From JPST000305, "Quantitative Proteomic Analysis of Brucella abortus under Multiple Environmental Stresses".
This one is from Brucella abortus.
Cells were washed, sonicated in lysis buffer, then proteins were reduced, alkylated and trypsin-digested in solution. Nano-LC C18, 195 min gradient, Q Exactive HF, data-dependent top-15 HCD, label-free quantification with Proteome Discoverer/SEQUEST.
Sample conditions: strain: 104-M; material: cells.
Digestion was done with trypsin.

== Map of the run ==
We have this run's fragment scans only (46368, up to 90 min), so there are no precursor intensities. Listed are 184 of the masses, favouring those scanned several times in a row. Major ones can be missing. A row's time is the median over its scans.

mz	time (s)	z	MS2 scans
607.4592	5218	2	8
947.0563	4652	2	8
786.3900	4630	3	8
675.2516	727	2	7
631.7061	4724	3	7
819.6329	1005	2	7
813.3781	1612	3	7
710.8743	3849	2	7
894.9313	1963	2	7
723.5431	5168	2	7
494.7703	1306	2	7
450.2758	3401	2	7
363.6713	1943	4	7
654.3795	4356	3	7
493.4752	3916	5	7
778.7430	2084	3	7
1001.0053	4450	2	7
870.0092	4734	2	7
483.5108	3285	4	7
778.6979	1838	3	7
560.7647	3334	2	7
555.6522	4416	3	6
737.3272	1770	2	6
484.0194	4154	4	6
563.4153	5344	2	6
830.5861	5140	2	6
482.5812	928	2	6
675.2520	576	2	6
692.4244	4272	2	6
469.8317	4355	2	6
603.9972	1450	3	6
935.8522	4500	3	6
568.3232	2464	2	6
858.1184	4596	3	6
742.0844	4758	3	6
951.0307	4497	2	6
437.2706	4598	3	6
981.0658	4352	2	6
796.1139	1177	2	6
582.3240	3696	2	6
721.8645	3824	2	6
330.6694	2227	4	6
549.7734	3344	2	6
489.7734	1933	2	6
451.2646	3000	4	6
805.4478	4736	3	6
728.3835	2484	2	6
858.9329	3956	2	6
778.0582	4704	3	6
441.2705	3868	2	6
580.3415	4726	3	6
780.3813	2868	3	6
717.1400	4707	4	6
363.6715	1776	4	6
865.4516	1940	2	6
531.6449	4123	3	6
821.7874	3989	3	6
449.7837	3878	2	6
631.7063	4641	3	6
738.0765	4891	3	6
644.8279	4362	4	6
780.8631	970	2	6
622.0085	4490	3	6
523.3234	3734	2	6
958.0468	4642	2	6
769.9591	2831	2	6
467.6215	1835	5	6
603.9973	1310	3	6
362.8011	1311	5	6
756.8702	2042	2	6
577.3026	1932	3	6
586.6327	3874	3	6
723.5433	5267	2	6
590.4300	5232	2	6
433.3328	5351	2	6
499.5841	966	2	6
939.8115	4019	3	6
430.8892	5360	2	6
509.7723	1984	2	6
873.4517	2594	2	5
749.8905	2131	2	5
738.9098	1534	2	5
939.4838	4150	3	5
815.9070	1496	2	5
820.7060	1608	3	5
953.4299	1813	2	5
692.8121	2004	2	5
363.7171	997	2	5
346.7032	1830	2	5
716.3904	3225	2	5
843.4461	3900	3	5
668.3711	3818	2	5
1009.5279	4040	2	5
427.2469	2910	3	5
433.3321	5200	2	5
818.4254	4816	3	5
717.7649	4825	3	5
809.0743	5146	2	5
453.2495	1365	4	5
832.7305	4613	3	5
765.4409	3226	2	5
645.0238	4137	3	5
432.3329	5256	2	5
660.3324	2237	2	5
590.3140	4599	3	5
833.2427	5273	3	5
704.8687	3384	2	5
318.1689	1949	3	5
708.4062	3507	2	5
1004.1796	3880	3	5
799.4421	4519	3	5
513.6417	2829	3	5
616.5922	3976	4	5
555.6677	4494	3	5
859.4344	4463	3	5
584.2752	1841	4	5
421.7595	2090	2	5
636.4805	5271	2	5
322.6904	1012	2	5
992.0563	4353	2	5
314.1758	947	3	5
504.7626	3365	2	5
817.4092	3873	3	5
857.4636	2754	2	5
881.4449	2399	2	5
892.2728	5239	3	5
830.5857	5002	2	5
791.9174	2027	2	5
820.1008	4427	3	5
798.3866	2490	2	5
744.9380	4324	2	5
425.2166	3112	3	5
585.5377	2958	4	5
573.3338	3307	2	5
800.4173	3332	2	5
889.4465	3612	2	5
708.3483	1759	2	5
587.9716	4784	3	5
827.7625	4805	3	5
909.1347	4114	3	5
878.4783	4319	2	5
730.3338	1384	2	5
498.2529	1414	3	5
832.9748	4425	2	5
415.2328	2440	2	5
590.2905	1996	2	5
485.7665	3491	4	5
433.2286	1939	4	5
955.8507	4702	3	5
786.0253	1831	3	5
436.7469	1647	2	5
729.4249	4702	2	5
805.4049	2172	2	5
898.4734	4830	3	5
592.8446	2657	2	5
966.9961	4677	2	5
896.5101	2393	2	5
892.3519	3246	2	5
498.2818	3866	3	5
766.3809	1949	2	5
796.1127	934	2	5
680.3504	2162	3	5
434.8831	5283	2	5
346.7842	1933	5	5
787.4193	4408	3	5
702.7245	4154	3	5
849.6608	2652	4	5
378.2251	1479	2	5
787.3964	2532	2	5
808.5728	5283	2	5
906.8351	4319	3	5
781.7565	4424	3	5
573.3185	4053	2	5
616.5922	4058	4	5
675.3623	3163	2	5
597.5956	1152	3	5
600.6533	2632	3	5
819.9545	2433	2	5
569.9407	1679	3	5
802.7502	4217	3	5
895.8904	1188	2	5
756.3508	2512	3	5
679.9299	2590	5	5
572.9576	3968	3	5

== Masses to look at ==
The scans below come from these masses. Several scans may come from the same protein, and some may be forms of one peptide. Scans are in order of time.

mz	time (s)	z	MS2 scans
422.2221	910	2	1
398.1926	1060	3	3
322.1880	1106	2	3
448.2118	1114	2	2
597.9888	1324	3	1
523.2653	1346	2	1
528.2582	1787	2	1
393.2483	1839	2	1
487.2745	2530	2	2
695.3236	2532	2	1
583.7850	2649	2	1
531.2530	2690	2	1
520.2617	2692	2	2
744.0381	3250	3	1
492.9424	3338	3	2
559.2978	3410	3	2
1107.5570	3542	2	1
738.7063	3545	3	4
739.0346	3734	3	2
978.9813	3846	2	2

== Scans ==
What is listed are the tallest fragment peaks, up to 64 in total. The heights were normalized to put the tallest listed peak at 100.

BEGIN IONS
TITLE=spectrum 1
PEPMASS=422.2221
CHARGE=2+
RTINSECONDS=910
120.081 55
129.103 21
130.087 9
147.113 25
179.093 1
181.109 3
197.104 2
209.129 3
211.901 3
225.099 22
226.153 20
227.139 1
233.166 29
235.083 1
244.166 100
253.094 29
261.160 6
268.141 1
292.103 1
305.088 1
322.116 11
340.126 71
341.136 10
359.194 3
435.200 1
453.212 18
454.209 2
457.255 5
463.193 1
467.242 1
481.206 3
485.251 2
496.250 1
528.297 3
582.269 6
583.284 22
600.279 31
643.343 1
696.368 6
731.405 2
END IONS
Candidate: FLSHDPK
Estimated probability: 99%
Could also be: none in contention
From: Transketolase (tkt, Q57BF3)
Assigned peaks: 120.081: immonium F, 129.103: y1-H2O, 130.087: y1-NH3, 147.113: y1, 197.104: internal SH-CO, 225.099: internal SH, 227.139: y2-NH3, 233.166: a2, 244.166: y2, 253.094: internal HD, 261.160: b2, 322.116: internal SHD-H2O, 340.126: internal SHD, 359.194: y3, 453.212: internal LSHD, 457.255: a4, 467.242: b4-H2O, 485.251: b4, 496.250: y4, 582.269: b5-H2O, 583.284: y5, 600.279: b5, 696.368: y6

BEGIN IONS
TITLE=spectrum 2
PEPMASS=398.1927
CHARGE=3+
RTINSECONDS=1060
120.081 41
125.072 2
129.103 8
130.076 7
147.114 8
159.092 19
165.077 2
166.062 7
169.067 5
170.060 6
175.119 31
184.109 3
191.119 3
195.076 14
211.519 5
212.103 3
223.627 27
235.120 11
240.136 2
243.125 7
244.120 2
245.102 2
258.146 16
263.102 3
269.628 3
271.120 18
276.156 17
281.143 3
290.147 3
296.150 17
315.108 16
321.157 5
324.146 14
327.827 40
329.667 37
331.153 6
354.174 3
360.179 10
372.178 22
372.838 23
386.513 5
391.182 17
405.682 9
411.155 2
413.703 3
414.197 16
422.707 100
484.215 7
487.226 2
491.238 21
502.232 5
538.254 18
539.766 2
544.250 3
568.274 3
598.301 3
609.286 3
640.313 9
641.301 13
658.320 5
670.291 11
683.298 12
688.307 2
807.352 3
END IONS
Candidate: NPHWPDRDR
Estimated probability: 99%
Could also be: none in contention
From: Transketolase (tkt, Q57BF3)
Assigned peaks: 159.092: immonium W, 175.119: y1, 184.109: a2, 195.076: b2-NH3, 212.103: b2, 223.627: y3++, 235.120: internal PH, 281.143: y4++, 290.147: y2, 296.150: internal HW-CO, 321.157: y5-NH3++, 324.146: internal HW, 327.827: y7+++, 329.667: y5++, 331.153: b3-H2O, 360.179: y8+++, 413.703: y6-H2O++, 414.197: y6-NH3++, 422.707: y6++, 484.215: internal PDRD, 491.238: y7++, 539.766: y8++, 544.250: y4-NH3, 640.313: y5-H2O, 641.301: y5-NH3

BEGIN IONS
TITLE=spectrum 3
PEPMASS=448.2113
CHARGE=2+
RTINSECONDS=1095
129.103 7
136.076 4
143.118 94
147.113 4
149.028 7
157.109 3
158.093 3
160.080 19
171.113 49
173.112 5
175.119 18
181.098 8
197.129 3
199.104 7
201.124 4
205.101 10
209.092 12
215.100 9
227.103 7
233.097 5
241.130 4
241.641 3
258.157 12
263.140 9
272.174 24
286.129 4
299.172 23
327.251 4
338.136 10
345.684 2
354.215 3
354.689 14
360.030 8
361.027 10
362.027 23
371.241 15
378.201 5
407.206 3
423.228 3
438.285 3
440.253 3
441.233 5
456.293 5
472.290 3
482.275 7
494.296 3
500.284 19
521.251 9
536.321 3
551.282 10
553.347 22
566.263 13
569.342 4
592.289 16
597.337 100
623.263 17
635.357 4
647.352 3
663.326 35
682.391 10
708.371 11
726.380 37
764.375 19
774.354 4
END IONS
Candidate: MTAANMTR
Estimated probability: 99%
Could also be: none in contention
From: Lipoprotein, hypothetical (BruAb1_2008, Q57AM4)
Assigned peaks: 157.109: y1-H2O, 158.093: y1-NH3, 175.119: y1, 205.101: a2, 233.097: b2, 258.157: y2-H2O, 407.206: y3, 521.251: y4, 592.289: y5, 663.326: y6, 764.375: y7

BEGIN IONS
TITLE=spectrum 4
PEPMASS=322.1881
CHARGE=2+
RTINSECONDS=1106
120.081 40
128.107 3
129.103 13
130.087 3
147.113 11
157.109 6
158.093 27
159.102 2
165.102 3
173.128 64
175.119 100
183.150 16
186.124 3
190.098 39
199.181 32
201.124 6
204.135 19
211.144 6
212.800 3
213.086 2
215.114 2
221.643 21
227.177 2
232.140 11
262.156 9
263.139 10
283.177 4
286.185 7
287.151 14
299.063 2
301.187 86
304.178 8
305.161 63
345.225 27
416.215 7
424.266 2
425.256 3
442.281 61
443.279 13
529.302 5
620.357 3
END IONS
Candidate: no confident match

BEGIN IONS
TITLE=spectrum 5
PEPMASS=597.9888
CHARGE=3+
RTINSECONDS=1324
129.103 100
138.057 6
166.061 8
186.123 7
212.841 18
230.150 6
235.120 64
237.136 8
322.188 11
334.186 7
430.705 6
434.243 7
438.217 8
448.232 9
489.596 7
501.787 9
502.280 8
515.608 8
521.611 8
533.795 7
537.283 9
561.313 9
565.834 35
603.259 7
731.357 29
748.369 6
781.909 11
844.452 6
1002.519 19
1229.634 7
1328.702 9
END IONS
Candidate: [Acetyl]-MTM[Oxidation]ITDSLAVVLQRR
Estimated probability: 15%
Could also be: [Acetyl]-M[Oxidation]TMITDSLAVVLQRR [15%]; something else [70%]
From: Beta-galactosidase (lacZ, P00722, Escherichia coli), if the peptide is right
Assigned peaks for the leading candidate: -

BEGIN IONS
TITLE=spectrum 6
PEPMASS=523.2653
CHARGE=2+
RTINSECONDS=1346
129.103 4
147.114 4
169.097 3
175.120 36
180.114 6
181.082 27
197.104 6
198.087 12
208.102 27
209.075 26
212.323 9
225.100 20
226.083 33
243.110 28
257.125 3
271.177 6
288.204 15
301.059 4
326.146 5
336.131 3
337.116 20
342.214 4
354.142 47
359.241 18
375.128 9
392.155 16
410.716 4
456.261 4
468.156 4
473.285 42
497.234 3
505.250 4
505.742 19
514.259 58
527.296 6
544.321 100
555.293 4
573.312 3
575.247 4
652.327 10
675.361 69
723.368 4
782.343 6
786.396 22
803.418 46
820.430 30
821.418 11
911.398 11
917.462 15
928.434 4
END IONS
Candidate: QNQMANAIR
Estimated probability: 99%
Could also be: none in contention
From: Transketolase (tkt, Q57BF3)
Assigned peaks: 175.120: y1, 225.100: b2-H2O, 226.083: b2-NH3, 243.110: b2, 257.125: internal ANA, 271.177: y2-NH3, 288.204: y2, 342.214: y3-NH3, 354.142: b3-NH3, 359.241: y3, 456.261: y4-NH3, 473.285: y4, 514.259: precursor-H2O++, 527.296: y5-NH3, 544.321: y5, 675.361: y6, 786.396: y7-NH3, 803.418: y7, 917.462: y8

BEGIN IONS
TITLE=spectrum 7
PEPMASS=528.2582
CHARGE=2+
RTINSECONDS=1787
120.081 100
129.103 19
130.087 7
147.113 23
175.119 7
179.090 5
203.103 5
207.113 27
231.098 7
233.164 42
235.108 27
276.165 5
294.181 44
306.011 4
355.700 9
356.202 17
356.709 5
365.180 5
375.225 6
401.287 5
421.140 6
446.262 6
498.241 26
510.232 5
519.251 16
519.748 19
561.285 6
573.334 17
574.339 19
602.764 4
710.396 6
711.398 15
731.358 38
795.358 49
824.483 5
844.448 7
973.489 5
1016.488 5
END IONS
Candidate: FLSM[Oxidation]DAVEK
Estimated probability: 99%
Could also be: none in contention
From: Transketolase (tkt, Q57BF3)
Assigned peaks: 120.081: immonium F, 129.103: y1-H2O, 130.087: y1-NH3, 147.113: y1, 233.164: a2, 375.225: y3, 421.140: internal SM[Oxidation]DA, 446.262: y4, 519.251: precursor-H2O++, 519.748: precursor-NH3++, 561.285: y5, 731.358: y7-CH4SO, 795.358: y7, 844.448: y8-CH4SO

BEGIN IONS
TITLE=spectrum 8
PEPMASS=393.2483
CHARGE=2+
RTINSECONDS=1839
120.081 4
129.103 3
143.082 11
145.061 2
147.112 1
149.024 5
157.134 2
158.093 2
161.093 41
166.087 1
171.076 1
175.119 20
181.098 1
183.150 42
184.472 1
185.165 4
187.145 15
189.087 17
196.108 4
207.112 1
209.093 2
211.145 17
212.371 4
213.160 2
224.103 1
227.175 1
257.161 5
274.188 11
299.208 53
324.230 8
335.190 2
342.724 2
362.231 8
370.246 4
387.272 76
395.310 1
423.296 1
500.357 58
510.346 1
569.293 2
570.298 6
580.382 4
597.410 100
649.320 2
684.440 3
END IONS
Candidate: TSPILVR
Estimated probability: 99%
Could also be: none in contention
From: Lipoprotein, hypothetical (BruAb1_2008, Q57AM4)
Assigned peaks: 158.093: y1-NH3, 161.093: a2, 171.076: b2-H2O, 175.119: y1, 183.150: internal PI-CO, 185.165: internal LV-CO, 189.087: b2, 211.145: internal PI, 213.160: internal LV, 227.175: internal IL, 257.161: y2-NH3, 274.188: y2, 299.208: y5++, 324.230: internal PIL, 342.724: y6++, 370.246: y3-NH3, 387.272: y3, 423.296: internal PILV, 500.357: y4, 580.382: y5-NH3, 597.410: y5, 684.440: y6

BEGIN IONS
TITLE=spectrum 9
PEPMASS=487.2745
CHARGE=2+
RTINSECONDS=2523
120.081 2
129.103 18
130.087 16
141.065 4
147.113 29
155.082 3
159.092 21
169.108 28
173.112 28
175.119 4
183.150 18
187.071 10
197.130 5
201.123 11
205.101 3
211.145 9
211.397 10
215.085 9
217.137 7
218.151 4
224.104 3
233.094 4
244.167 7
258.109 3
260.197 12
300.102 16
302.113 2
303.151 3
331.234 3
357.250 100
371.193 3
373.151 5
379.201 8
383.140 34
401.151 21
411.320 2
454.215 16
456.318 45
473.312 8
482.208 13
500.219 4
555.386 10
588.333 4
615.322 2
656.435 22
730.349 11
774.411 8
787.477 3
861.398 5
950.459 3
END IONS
Candidate: EGMTVVPLK
Estimated probability: 99%
Could also be: none in contention
From: SsrA-binding protein (smpB, Q57E95)
Assigned peaks: 129.103: y1-H2O, 130.087: y1-NH3, 147.113: y1, 183.150: internal PL-CO, 187.071: b2, 197.130: internal VP, 201.123: internal TV, 205.101: internal MT-CO, 211.145: internal PL, 215.085: internal MT-H2O, 233.094: internal MT, 260.197: y2, 300.102: b3-H2O, 357.250: y3, 401.151: b4-H2O, 456.318: y4, 500.219: b5-H2O, 555.386: y5, 656.435: y6, 787.477: y7

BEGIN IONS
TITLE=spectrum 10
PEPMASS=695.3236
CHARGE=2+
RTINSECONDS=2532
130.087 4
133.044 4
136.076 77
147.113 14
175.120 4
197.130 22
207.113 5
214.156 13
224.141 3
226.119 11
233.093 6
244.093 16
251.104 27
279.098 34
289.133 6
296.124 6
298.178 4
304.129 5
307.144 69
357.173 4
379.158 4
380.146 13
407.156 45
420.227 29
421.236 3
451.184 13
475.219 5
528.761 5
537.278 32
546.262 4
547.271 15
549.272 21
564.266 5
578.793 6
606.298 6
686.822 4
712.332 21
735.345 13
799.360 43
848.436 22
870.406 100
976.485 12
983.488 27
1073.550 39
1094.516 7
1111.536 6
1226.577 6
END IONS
Candidate: YDQIASYEIC[Carbamidomethyl]K
Estimated probability: 99%
Could also be: none in contention
From: Lipoprotein, hypothetical (BruAb1_2008, Q57AM4)
Assigned peaks: 130.087: y1-NH3, 133.044: immonium C(cam), 136.076: immonium Y, 147.113: y1, 244.093: internal DQ, 251.104: a2, 279.098: b2, 289.133: y2-H2O, 307.144: y2, 379.158: a3, 380.146: internal SYE, 407.156: b3, 420.227: y3, 451.184: internal ASYE, 547.271: y9-H2O++, 549.272: y4, 712.332: y5, 799.360: y6, 870.406: y7, 983.488: y8, 1094.516: y9-NH3, 1111.536: y9, 1226.577: y10

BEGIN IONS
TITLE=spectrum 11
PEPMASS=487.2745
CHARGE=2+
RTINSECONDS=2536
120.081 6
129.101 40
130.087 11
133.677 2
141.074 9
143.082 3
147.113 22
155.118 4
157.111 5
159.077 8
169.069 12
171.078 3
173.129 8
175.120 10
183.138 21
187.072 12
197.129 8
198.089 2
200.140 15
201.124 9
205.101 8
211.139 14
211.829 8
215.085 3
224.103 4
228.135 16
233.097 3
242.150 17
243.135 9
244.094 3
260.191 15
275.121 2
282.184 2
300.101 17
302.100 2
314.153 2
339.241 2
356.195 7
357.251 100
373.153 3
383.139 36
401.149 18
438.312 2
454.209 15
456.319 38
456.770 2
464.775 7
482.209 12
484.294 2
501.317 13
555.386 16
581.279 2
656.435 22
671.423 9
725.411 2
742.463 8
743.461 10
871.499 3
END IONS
Same precursor as scan 9 and at about the same time. The peaks in common include scan 9's b2, y1, y3, y4, y5 and y6.
Candidate: EGMTVVPLK
Estimated probability: 99%
Could also be: none in contention
From: SsrA-binding protein (smpB, Q57E95)
Assigned peaks: 129.101: y1-H2O, 130.087: y1-NH3, 147.113: y1, 159.077: a2, 187.072: b2, 300.101: b3-H2O, 339.241: y3-H2O, 357.251: y3, 401.149: b4-H2O, 456.319: y4, 555.386: y5, 656.435: y6

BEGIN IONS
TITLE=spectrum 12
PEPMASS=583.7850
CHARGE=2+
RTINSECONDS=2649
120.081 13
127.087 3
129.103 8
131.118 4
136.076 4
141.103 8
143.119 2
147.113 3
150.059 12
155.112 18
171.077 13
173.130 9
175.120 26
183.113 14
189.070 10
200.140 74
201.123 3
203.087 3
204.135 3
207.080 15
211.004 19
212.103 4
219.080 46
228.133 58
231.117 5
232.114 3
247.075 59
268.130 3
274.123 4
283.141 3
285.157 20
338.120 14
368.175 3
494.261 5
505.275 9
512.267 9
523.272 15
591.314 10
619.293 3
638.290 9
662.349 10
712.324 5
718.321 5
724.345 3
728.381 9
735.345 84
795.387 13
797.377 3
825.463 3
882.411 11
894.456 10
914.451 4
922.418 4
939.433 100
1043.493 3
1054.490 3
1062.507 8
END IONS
Candidate: NIGFPNAYDR
Estimated probability: 99%
Could also be: none in contention
From: Lipoprotein, hypothetical (BruAb1_2008, Q57AM4)
Assigned peaks: 120.081: immonium F, 136.076: immonium Y, 175.120: y1, 200.140: a2, 212.103: internal PN, 228.133: b2, 268.130: b3-NH3, 283.141: internal PNA, 285.157: b3, 368.175: y6++, 638.290: y5, 718.321: y6-NH3, 735.345: y6, 882.411: y7, 922.418: y8-NH3, 939.433: y8

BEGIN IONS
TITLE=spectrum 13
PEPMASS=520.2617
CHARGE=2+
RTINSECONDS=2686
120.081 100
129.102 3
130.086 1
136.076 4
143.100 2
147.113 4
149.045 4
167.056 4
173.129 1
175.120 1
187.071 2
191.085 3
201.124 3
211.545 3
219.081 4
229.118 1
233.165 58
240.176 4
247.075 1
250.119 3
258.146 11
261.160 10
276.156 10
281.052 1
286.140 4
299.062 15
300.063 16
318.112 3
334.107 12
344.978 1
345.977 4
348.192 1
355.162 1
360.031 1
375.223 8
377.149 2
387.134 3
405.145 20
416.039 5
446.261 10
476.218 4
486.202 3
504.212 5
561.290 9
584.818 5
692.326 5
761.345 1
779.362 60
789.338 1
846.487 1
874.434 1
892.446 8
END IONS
Relative to scan 7, the neutral mass is about 15.99 Da lighter. The peaks in common include that scan's y1, y3, y4 and y5. Shifted by that mass: scan 7's y7 to 779.362.
Candidate: FLSMDAVEK
Estimated probability: 99%
Could also be: none in contention
From: Transketolase (tkt, Q57BF3)
Assigned peaks: 120.081: immonium F, 129.102: y1-H2O, 130.086: y1-NH3, 147.113: y1, 173.129: internal LS-CO, 187.071: internal DA, 191.085: internal SM-CO, 201.124: internal LS, 219.081: internal SM, 229.118: internal VE, 233.165: a2, 247.075: internal MD, 258.146: y2-H2O, 261.160: b2, 276.156: y2, 286.140: internal DAV, 318.112: internal MDA, 334.107: internal SMD, 348.192: b3, 375.223: y3, 405.145: internal SMDA, 446.261: y4, 561.290: y5, 692.326: y6, 761.345: y7-H2O, 779.362: y7, 874.434: y8-H2O, 892.446: y8

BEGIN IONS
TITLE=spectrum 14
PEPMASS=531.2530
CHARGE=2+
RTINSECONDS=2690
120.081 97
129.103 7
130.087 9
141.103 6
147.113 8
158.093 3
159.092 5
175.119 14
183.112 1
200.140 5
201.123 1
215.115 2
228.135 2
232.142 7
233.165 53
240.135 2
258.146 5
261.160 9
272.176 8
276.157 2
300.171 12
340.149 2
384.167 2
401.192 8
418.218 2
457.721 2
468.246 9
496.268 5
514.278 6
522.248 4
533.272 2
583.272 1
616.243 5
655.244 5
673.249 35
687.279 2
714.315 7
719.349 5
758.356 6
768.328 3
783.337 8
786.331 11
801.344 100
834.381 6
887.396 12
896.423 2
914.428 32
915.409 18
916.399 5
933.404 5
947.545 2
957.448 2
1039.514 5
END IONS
Against scan 13, the neutral mass is about 21.98 Da heavier. The peaks in common include scan 13's b2, y1 and y2. Moved by the same mass: that scan's y5 to 583.272, y6 to 714.315, y7 to 801.344, y8 to 914.428.
Candidate: FLSMDAVEK plus a sodium ion in place of a proton (+21.982 Da), site not determined
Estimated probability: 90%
Could also be: none in contention
From: Transketolase (tkt, Q57BF3)
Assigned peaks: 120.081: immonium F, 129.103: y1-H2O, 130.087: y1-NH3, 147.113: y1, 183.112: internal LS-H2O, 201.123: internal LS, 233.165: a2, 258.146: y2-H2O, 261.160: b2, 276.157: y2, 457.721: y8++, 522.248: precursor-H2O++, 583.272: y5, 616.243: b5, 687.279: b6, 714.315: y6, 783.337: y7-H2O, 801.344: y7, 896.423: y8-H2O, 914.428: y8

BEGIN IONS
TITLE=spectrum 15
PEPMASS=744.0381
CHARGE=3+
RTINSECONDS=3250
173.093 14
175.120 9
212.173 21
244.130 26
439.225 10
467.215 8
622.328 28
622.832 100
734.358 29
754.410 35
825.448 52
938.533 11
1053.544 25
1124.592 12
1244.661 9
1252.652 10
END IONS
Candidate: ANSGHPGLPM[Oxidation]GAADIATTLYTR
Estimated probability: 90%
Could also be: none in contention
From: Transketolase (tkt, Q57BF3)
Assigned peaks: 173.093: internal AT, 175.120: y1, 439.225: y3, 734.358: b8, 754.410: y6, 825.448: y7, 938.533: y8, 1053.544: y9, 1124.592: y10, 1252.652: y12

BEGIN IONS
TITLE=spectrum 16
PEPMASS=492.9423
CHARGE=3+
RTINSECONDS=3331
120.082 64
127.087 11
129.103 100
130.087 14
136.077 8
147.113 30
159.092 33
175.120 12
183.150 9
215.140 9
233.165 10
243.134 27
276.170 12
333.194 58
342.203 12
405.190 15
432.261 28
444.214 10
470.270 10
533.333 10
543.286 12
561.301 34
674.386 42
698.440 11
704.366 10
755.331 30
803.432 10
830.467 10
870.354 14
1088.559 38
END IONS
Candidate: IFKEEGVLEVWK
Estimated probability: 99%
Could also be: none in contention
From: Lipoprotein, hypothetical (BruAb1_2008, Q57AM4)
Assigned peaks: 120.082: immonium F, 129.103: y1-H2O, 130.087: y1-NH3, 147.113: y1, 159.092: immonium W, 215.140: internal LE-CO, 233.165: a2, 243.134: internal LE, 276.170: internal FK, 333.194: y2, 342.203: internal VLE, 432.261: y3, 543.286: y4-H2O, 561.301: y4, 674.386: y5, 704.366: b6, 803.432: b7, 830.467: y7, 1088.559: y9

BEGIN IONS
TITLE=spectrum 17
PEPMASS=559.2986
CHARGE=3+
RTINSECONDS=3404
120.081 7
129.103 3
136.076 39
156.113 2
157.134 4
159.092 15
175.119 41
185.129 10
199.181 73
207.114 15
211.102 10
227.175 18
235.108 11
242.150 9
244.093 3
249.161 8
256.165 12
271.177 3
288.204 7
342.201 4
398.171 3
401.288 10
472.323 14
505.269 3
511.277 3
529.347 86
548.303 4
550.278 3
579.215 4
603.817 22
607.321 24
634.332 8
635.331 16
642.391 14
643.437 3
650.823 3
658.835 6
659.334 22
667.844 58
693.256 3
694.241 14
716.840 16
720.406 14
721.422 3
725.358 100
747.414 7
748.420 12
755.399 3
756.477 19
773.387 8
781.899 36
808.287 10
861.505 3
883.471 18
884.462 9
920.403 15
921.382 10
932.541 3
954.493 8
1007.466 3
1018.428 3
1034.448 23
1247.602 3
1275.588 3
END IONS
Candidate: LLDVVKDEFDRNGR
Estimated probability: 60%
Could also be: something else [40%]
From: Transcriptional regulator, MarR Family (BruAb1_0777, Q57DY9), if the peptide is right
Assigned peaks: 120.081: immonium F, 175.119: y1, 199.181: a2, 227.175: b2, 342.201: b3, 658.835: y11-H2O++, 659.334: y11-NH3++, 667.844: y11++, 716.840: y12-NH3++, 725.358: y12++, 773.387: y13-NH3++, 781.899: y13++

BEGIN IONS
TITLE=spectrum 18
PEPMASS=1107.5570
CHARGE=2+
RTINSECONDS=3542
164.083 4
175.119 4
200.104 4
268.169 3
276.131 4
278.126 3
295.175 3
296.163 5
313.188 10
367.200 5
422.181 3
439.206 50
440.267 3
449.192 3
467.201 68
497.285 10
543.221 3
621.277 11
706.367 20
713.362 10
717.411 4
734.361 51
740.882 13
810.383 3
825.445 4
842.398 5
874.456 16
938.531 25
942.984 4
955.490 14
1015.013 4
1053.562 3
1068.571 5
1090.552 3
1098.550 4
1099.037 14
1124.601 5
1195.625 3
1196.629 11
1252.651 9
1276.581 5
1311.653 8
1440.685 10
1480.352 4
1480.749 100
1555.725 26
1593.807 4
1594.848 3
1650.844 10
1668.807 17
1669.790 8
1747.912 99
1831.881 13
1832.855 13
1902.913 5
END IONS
Compared with scan 15, the neutral mass is about 15.99 Da lighter. Recurring here: that scan's b8, y1, y7, y8, y9, y10 and y12.
Candidate: ANSGHPGLPMGAADIATTLYTR
Estimated probability: 99%
Could also be: none in contention
From: Transketolase (tkt, Q57BF3)
Assigned peaks: 175.119: y1, 200.104: internal GAA, 439.206: a5, 449.192: b5-H2O, 467.201: b5, 543.221: internal PMGAAD, 621.277: b7, 706.367: a8, 734.361: b8, 740.882: y14++, 825.445: y7, 874.456: y17++, 938.531: y8, 942.984: y18++, 1015.013: y20++, 1053.562: y9, 1098.550: precursor-H2O++, 1099.037: precursor-NH3++, 1124.601: y10, 1195.625: y11, 1252.651: y12, 1276.581: b14, 1480.749: y14, 1593.807: y15, 1650.844: y16, 1747.912: y17

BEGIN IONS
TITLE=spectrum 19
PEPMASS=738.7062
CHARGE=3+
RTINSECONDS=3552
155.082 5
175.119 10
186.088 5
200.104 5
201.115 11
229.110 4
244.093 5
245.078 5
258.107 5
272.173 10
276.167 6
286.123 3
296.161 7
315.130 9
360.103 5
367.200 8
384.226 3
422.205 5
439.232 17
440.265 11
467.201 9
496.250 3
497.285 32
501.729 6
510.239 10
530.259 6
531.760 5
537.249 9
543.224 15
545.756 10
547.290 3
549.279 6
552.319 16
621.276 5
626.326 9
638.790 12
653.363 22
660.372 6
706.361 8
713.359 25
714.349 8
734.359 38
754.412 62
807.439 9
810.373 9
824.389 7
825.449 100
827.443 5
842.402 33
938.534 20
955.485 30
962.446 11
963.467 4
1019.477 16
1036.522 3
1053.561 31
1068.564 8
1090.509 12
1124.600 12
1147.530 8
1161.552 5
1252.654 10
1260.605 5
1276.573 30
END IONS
The same neutral mass as scan 18, in a different charge state and at about the same time. Recurring here: that scan's b8, b14, y1, y7, y8, y9, y10 and y12.
Candidate: ANSGHPGLPMGAADIATTLYTR
Estimated probability: 99%
Could also be: none in contention
From: Transketolase (tkt, Q57BF3)
Assigned peaks: 155.082: internal PG, 175.119: y1, 186.088: b2, 200.104: internal GAA, 258.107: internal AAD, 276.167: y2, 286.123: internal PMG, 315.130: internal GAAD, 422.205: y3-NH3, 439.232: y3, 467.201: b5, 501.729: b11-NH3++, 510.239: b11++, 537.249: b12-NH3++, 543.224: internal PMGAAD, 545.756: b12++, 552.319: y4, 621.276: b7, 638.790: b14++, 653.363: y5, 706.361: a8, 734.359: b8, 754.412: y6, 807.439: y7-H2O, 825.449: y7, 938.534: y8, 962.446: b10, 1019.477: b11, 1053.561: y9, 1090.509: b12, 1124.600: y10, 1161.552: b13, 1252.654: y12, 1276.573: b14

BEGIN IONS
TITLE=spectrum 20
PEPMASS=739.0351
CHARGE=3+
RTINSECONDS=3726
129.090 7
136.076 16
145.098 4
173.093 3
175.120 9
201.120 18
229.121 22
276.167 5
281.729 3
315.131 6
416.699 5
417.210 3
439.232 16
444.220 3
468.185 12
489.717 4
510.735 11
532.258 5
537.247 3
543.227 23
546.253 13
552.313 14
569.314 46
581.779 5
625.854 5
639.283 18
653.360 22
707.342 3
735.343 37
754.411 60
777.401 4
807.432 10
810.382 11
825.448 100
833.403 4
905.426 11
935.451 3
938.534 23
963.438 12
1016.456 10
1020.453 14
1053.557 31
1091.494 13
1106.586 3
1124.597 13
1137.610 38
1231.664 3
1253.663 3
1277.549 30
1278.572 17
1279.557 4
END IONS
Compared with scan 18, this peptide measures about 0.98 Da heavier. Recurring here: that scan's y1, y7, y8, y9 and y10. Moved by the same mass: scan 18's b5 to 468.185, b8 to 735.343, b14 to 1277.549.
Candidate: AN[Deamidated]SGHPGLPMGAADIATTLYTR
Estimated probability: 95%
Could also be: none in contention
From: Transketolase (tkt, Q57BF3)
Assigned peaks: 136.076: immonium Y, 145.098: internal AT-CO, 173.093: internal AT, 175.120: y1, 229.121: internal DI, 276.167: y2, 315.131: internal GAAD, 416.699: b9++, 439.232: y3, 468.185: b5, 510.735: b11++, 537.247: b12-H2O++, 543.227: internal PMGAAD, 546.253: b12++, 552.313: y4, 639.283: b14++, 653.360: y5, 735.343: b8, 754.411: y6, 807.432: y7-H2O, 825.448: y7, 938.534: y8, 963.438: b10, 1020.453: b11, 1053.557: y9, 1091.494: b12, 1106.586: y10-H2O, 1124.597: y10, 1277.549: b14

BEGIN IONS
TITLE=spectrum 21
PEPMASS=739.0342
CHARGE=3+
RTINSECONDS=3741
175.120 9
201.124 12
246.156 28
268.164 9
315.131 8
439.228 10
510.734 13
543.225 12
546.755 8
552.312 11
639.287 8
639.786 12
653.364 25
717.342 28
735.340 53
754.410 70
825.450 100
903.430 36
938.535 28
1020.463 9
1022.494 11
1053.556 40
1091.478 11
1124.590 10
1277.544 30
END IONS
The same precursor as scan 20 and at about the same time. Recurring here: that scan's y3, y4, y5, y6, y7, y8, y9 and y10.
Candidate: AN[Deamidated]SGHPGLPMGAADIATTLYTR
Estimated probability: 90%
Could also be: none in contention
From: Transketolase (tkt, Q57BF3)
Assigned peaks: 175.120: y1, 268.164: internal PGL, 315.131: internal GAAD, 439.228: y3, 510.734: b11++, 543.225: internal PMGAAD, 552.312: y4, 639.287: b14++, 639.786: b14++ isotope, 653.364: y5, 717.342: b8-H2O, 735.340: b8, 754.410: y6, 825.450: y7, 938.535: y8, 1020.463: b11, 1053.556: y9, 1091.478: b12, 1124.590: y10, 1277.544: b14

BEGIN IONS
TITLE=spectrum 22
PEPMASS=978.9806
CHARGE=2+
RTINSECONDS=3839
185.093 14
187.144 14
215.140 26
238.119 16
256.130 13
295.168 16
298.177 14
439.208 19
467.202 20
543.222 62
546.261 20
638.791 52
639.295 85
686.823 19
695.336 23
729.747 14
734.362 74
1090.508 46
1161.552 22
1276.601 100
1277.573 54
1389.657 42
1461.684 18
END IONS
Relative to scan 19, the neutral mass is about 257.15 Da lighter. Recurring here: scan 19's b5, b8, b12, b13 and b14++. Moved by the same mass: scan 19's y4 to 295.168 (y2 here).
Candidate: ANSGHPGLPMGAADIATTLY
Estimated probability: 90%
Could also be: none in contention
From: Transketolase (tkt, Q57BF3)
Assigned peaks: 187.144: internal TL-CO, 215.140: internal TL, 295.168: y2, 439.208: a5, 467.202: b5, 543.222: internal PMGAAD, 638.791: b14++, 686.823: b15-NH3++, 695.336: b15++, 734.362: b8, 1090.508: b12, 1161.552: b13, 1389.657: b15

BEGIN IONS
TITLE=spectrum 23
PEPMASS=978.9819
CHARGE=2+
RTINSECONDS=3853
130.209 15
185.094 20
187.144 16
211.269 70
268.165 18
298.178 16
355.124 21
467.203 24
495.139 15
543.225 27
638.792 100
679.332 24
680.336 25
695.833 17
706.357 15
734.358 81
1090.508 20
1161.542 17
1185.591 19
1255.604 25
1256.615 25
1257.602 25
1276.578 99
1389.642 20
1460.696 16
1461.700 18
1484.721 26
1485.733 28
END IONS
Same precursor as scan 22 and at about the same time. The peaks in common include that scan's b5, b8, b12, b13, b14++ and b15.
Candidate: ANSGHPGLPMGAADIATTLY
Estimated probability: 90%
Could also be: none in contention
From: Transketolase (tkt, Q57BF3)
Assigned peaks: 268.165: internal PGL, 467.203: b5, 543.225: internal PMGAAD, 638.792: b14++, 734.358: b8, 1090.508: b12, 1161.542: b13, 1276.578: b14, 1389.642: b15, 1460.696: b16, 1461.700: b16 isotope

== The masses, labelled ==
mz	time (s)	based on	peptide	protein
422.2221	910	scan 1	FLSHDPK	tkt
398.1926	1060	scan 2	NPHWPDRDR	tkt
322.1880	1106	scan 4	not assigned	-
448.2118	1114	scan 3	MTAANMTR	Lipoprotein, hypothetical (Q57AM4)
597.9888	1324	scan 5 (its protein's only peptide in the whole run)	[Acetyl]-MTM[Oxidation]ITDSLAVVLQRR (only a guess)	lacZ, if the peptide is right (rests on one peptide)
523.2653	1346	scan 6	QNQMANAIR	tkt
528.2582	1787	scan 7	FLSM[Oxidation]DAVEK	tkt
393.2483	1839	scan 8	TSPILVR	Lipoprotein, hypothetical (Q57AM4)
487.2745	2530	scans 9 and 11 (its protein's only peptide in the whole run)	EGMTVVPLK	smpB (rests on one peptide)
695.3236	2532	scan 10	YDQIASYEIC[Carbamidomethyl]K	Lipoprotein, hypothetical (Q57AM4)
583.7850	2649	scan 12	NIGFPNAYDR	Lipoprotein, hypothetical (Q57AM4)
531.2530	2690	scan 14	FLSMDAVEK with a sodium ion in place of a proton (+21.982 Da); the site is not settled	tkt
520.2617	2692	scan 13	FLSMDAVEK	tkt
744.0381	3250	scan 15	ANSGHPGLPM[Oxidation]GAADIATTLYTR	tkt
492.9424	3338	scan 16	IFKEEGVLEVWK	Lipoprotein, hypothetical (Q57AM4)
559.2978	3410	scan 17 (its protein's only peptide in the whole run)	LLDVVKDEFDRNGR (uncertain)	Transcriptional regulator, MarR Family (Q57DY9), if the peptide is right (rests on one peptide)
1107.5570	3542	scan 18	ANSGHPGLPMGAADIATTLYTR	tkt
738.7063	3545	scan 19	ANSGHPGLPMGAADIATTLYTR	tkt
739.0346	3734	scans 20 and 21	AN[Deamidated]SGHPGLPMGAADIATTLYTR	tkt
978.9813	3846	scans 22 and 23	ANSGHPGLPMGAADIATTLY	tkt

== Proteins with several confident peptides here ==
- Scans 1, 2, 6, 7, 13, 14, 15, 18, 19, 20, 21, 22 and 23: 6 peptides of Transketolase (tkt, Q57BF3). These scans cover residues 7-62 of its 663 residues.
- Scans 3, 8, 10, 12 and 16: 5 peptides of Lipoprotein, hypothetical (BruAb1_2008, Q57AM4). These scans cover residues 52-70, 77-87, 126-135 and 190-197 of its 403 residues.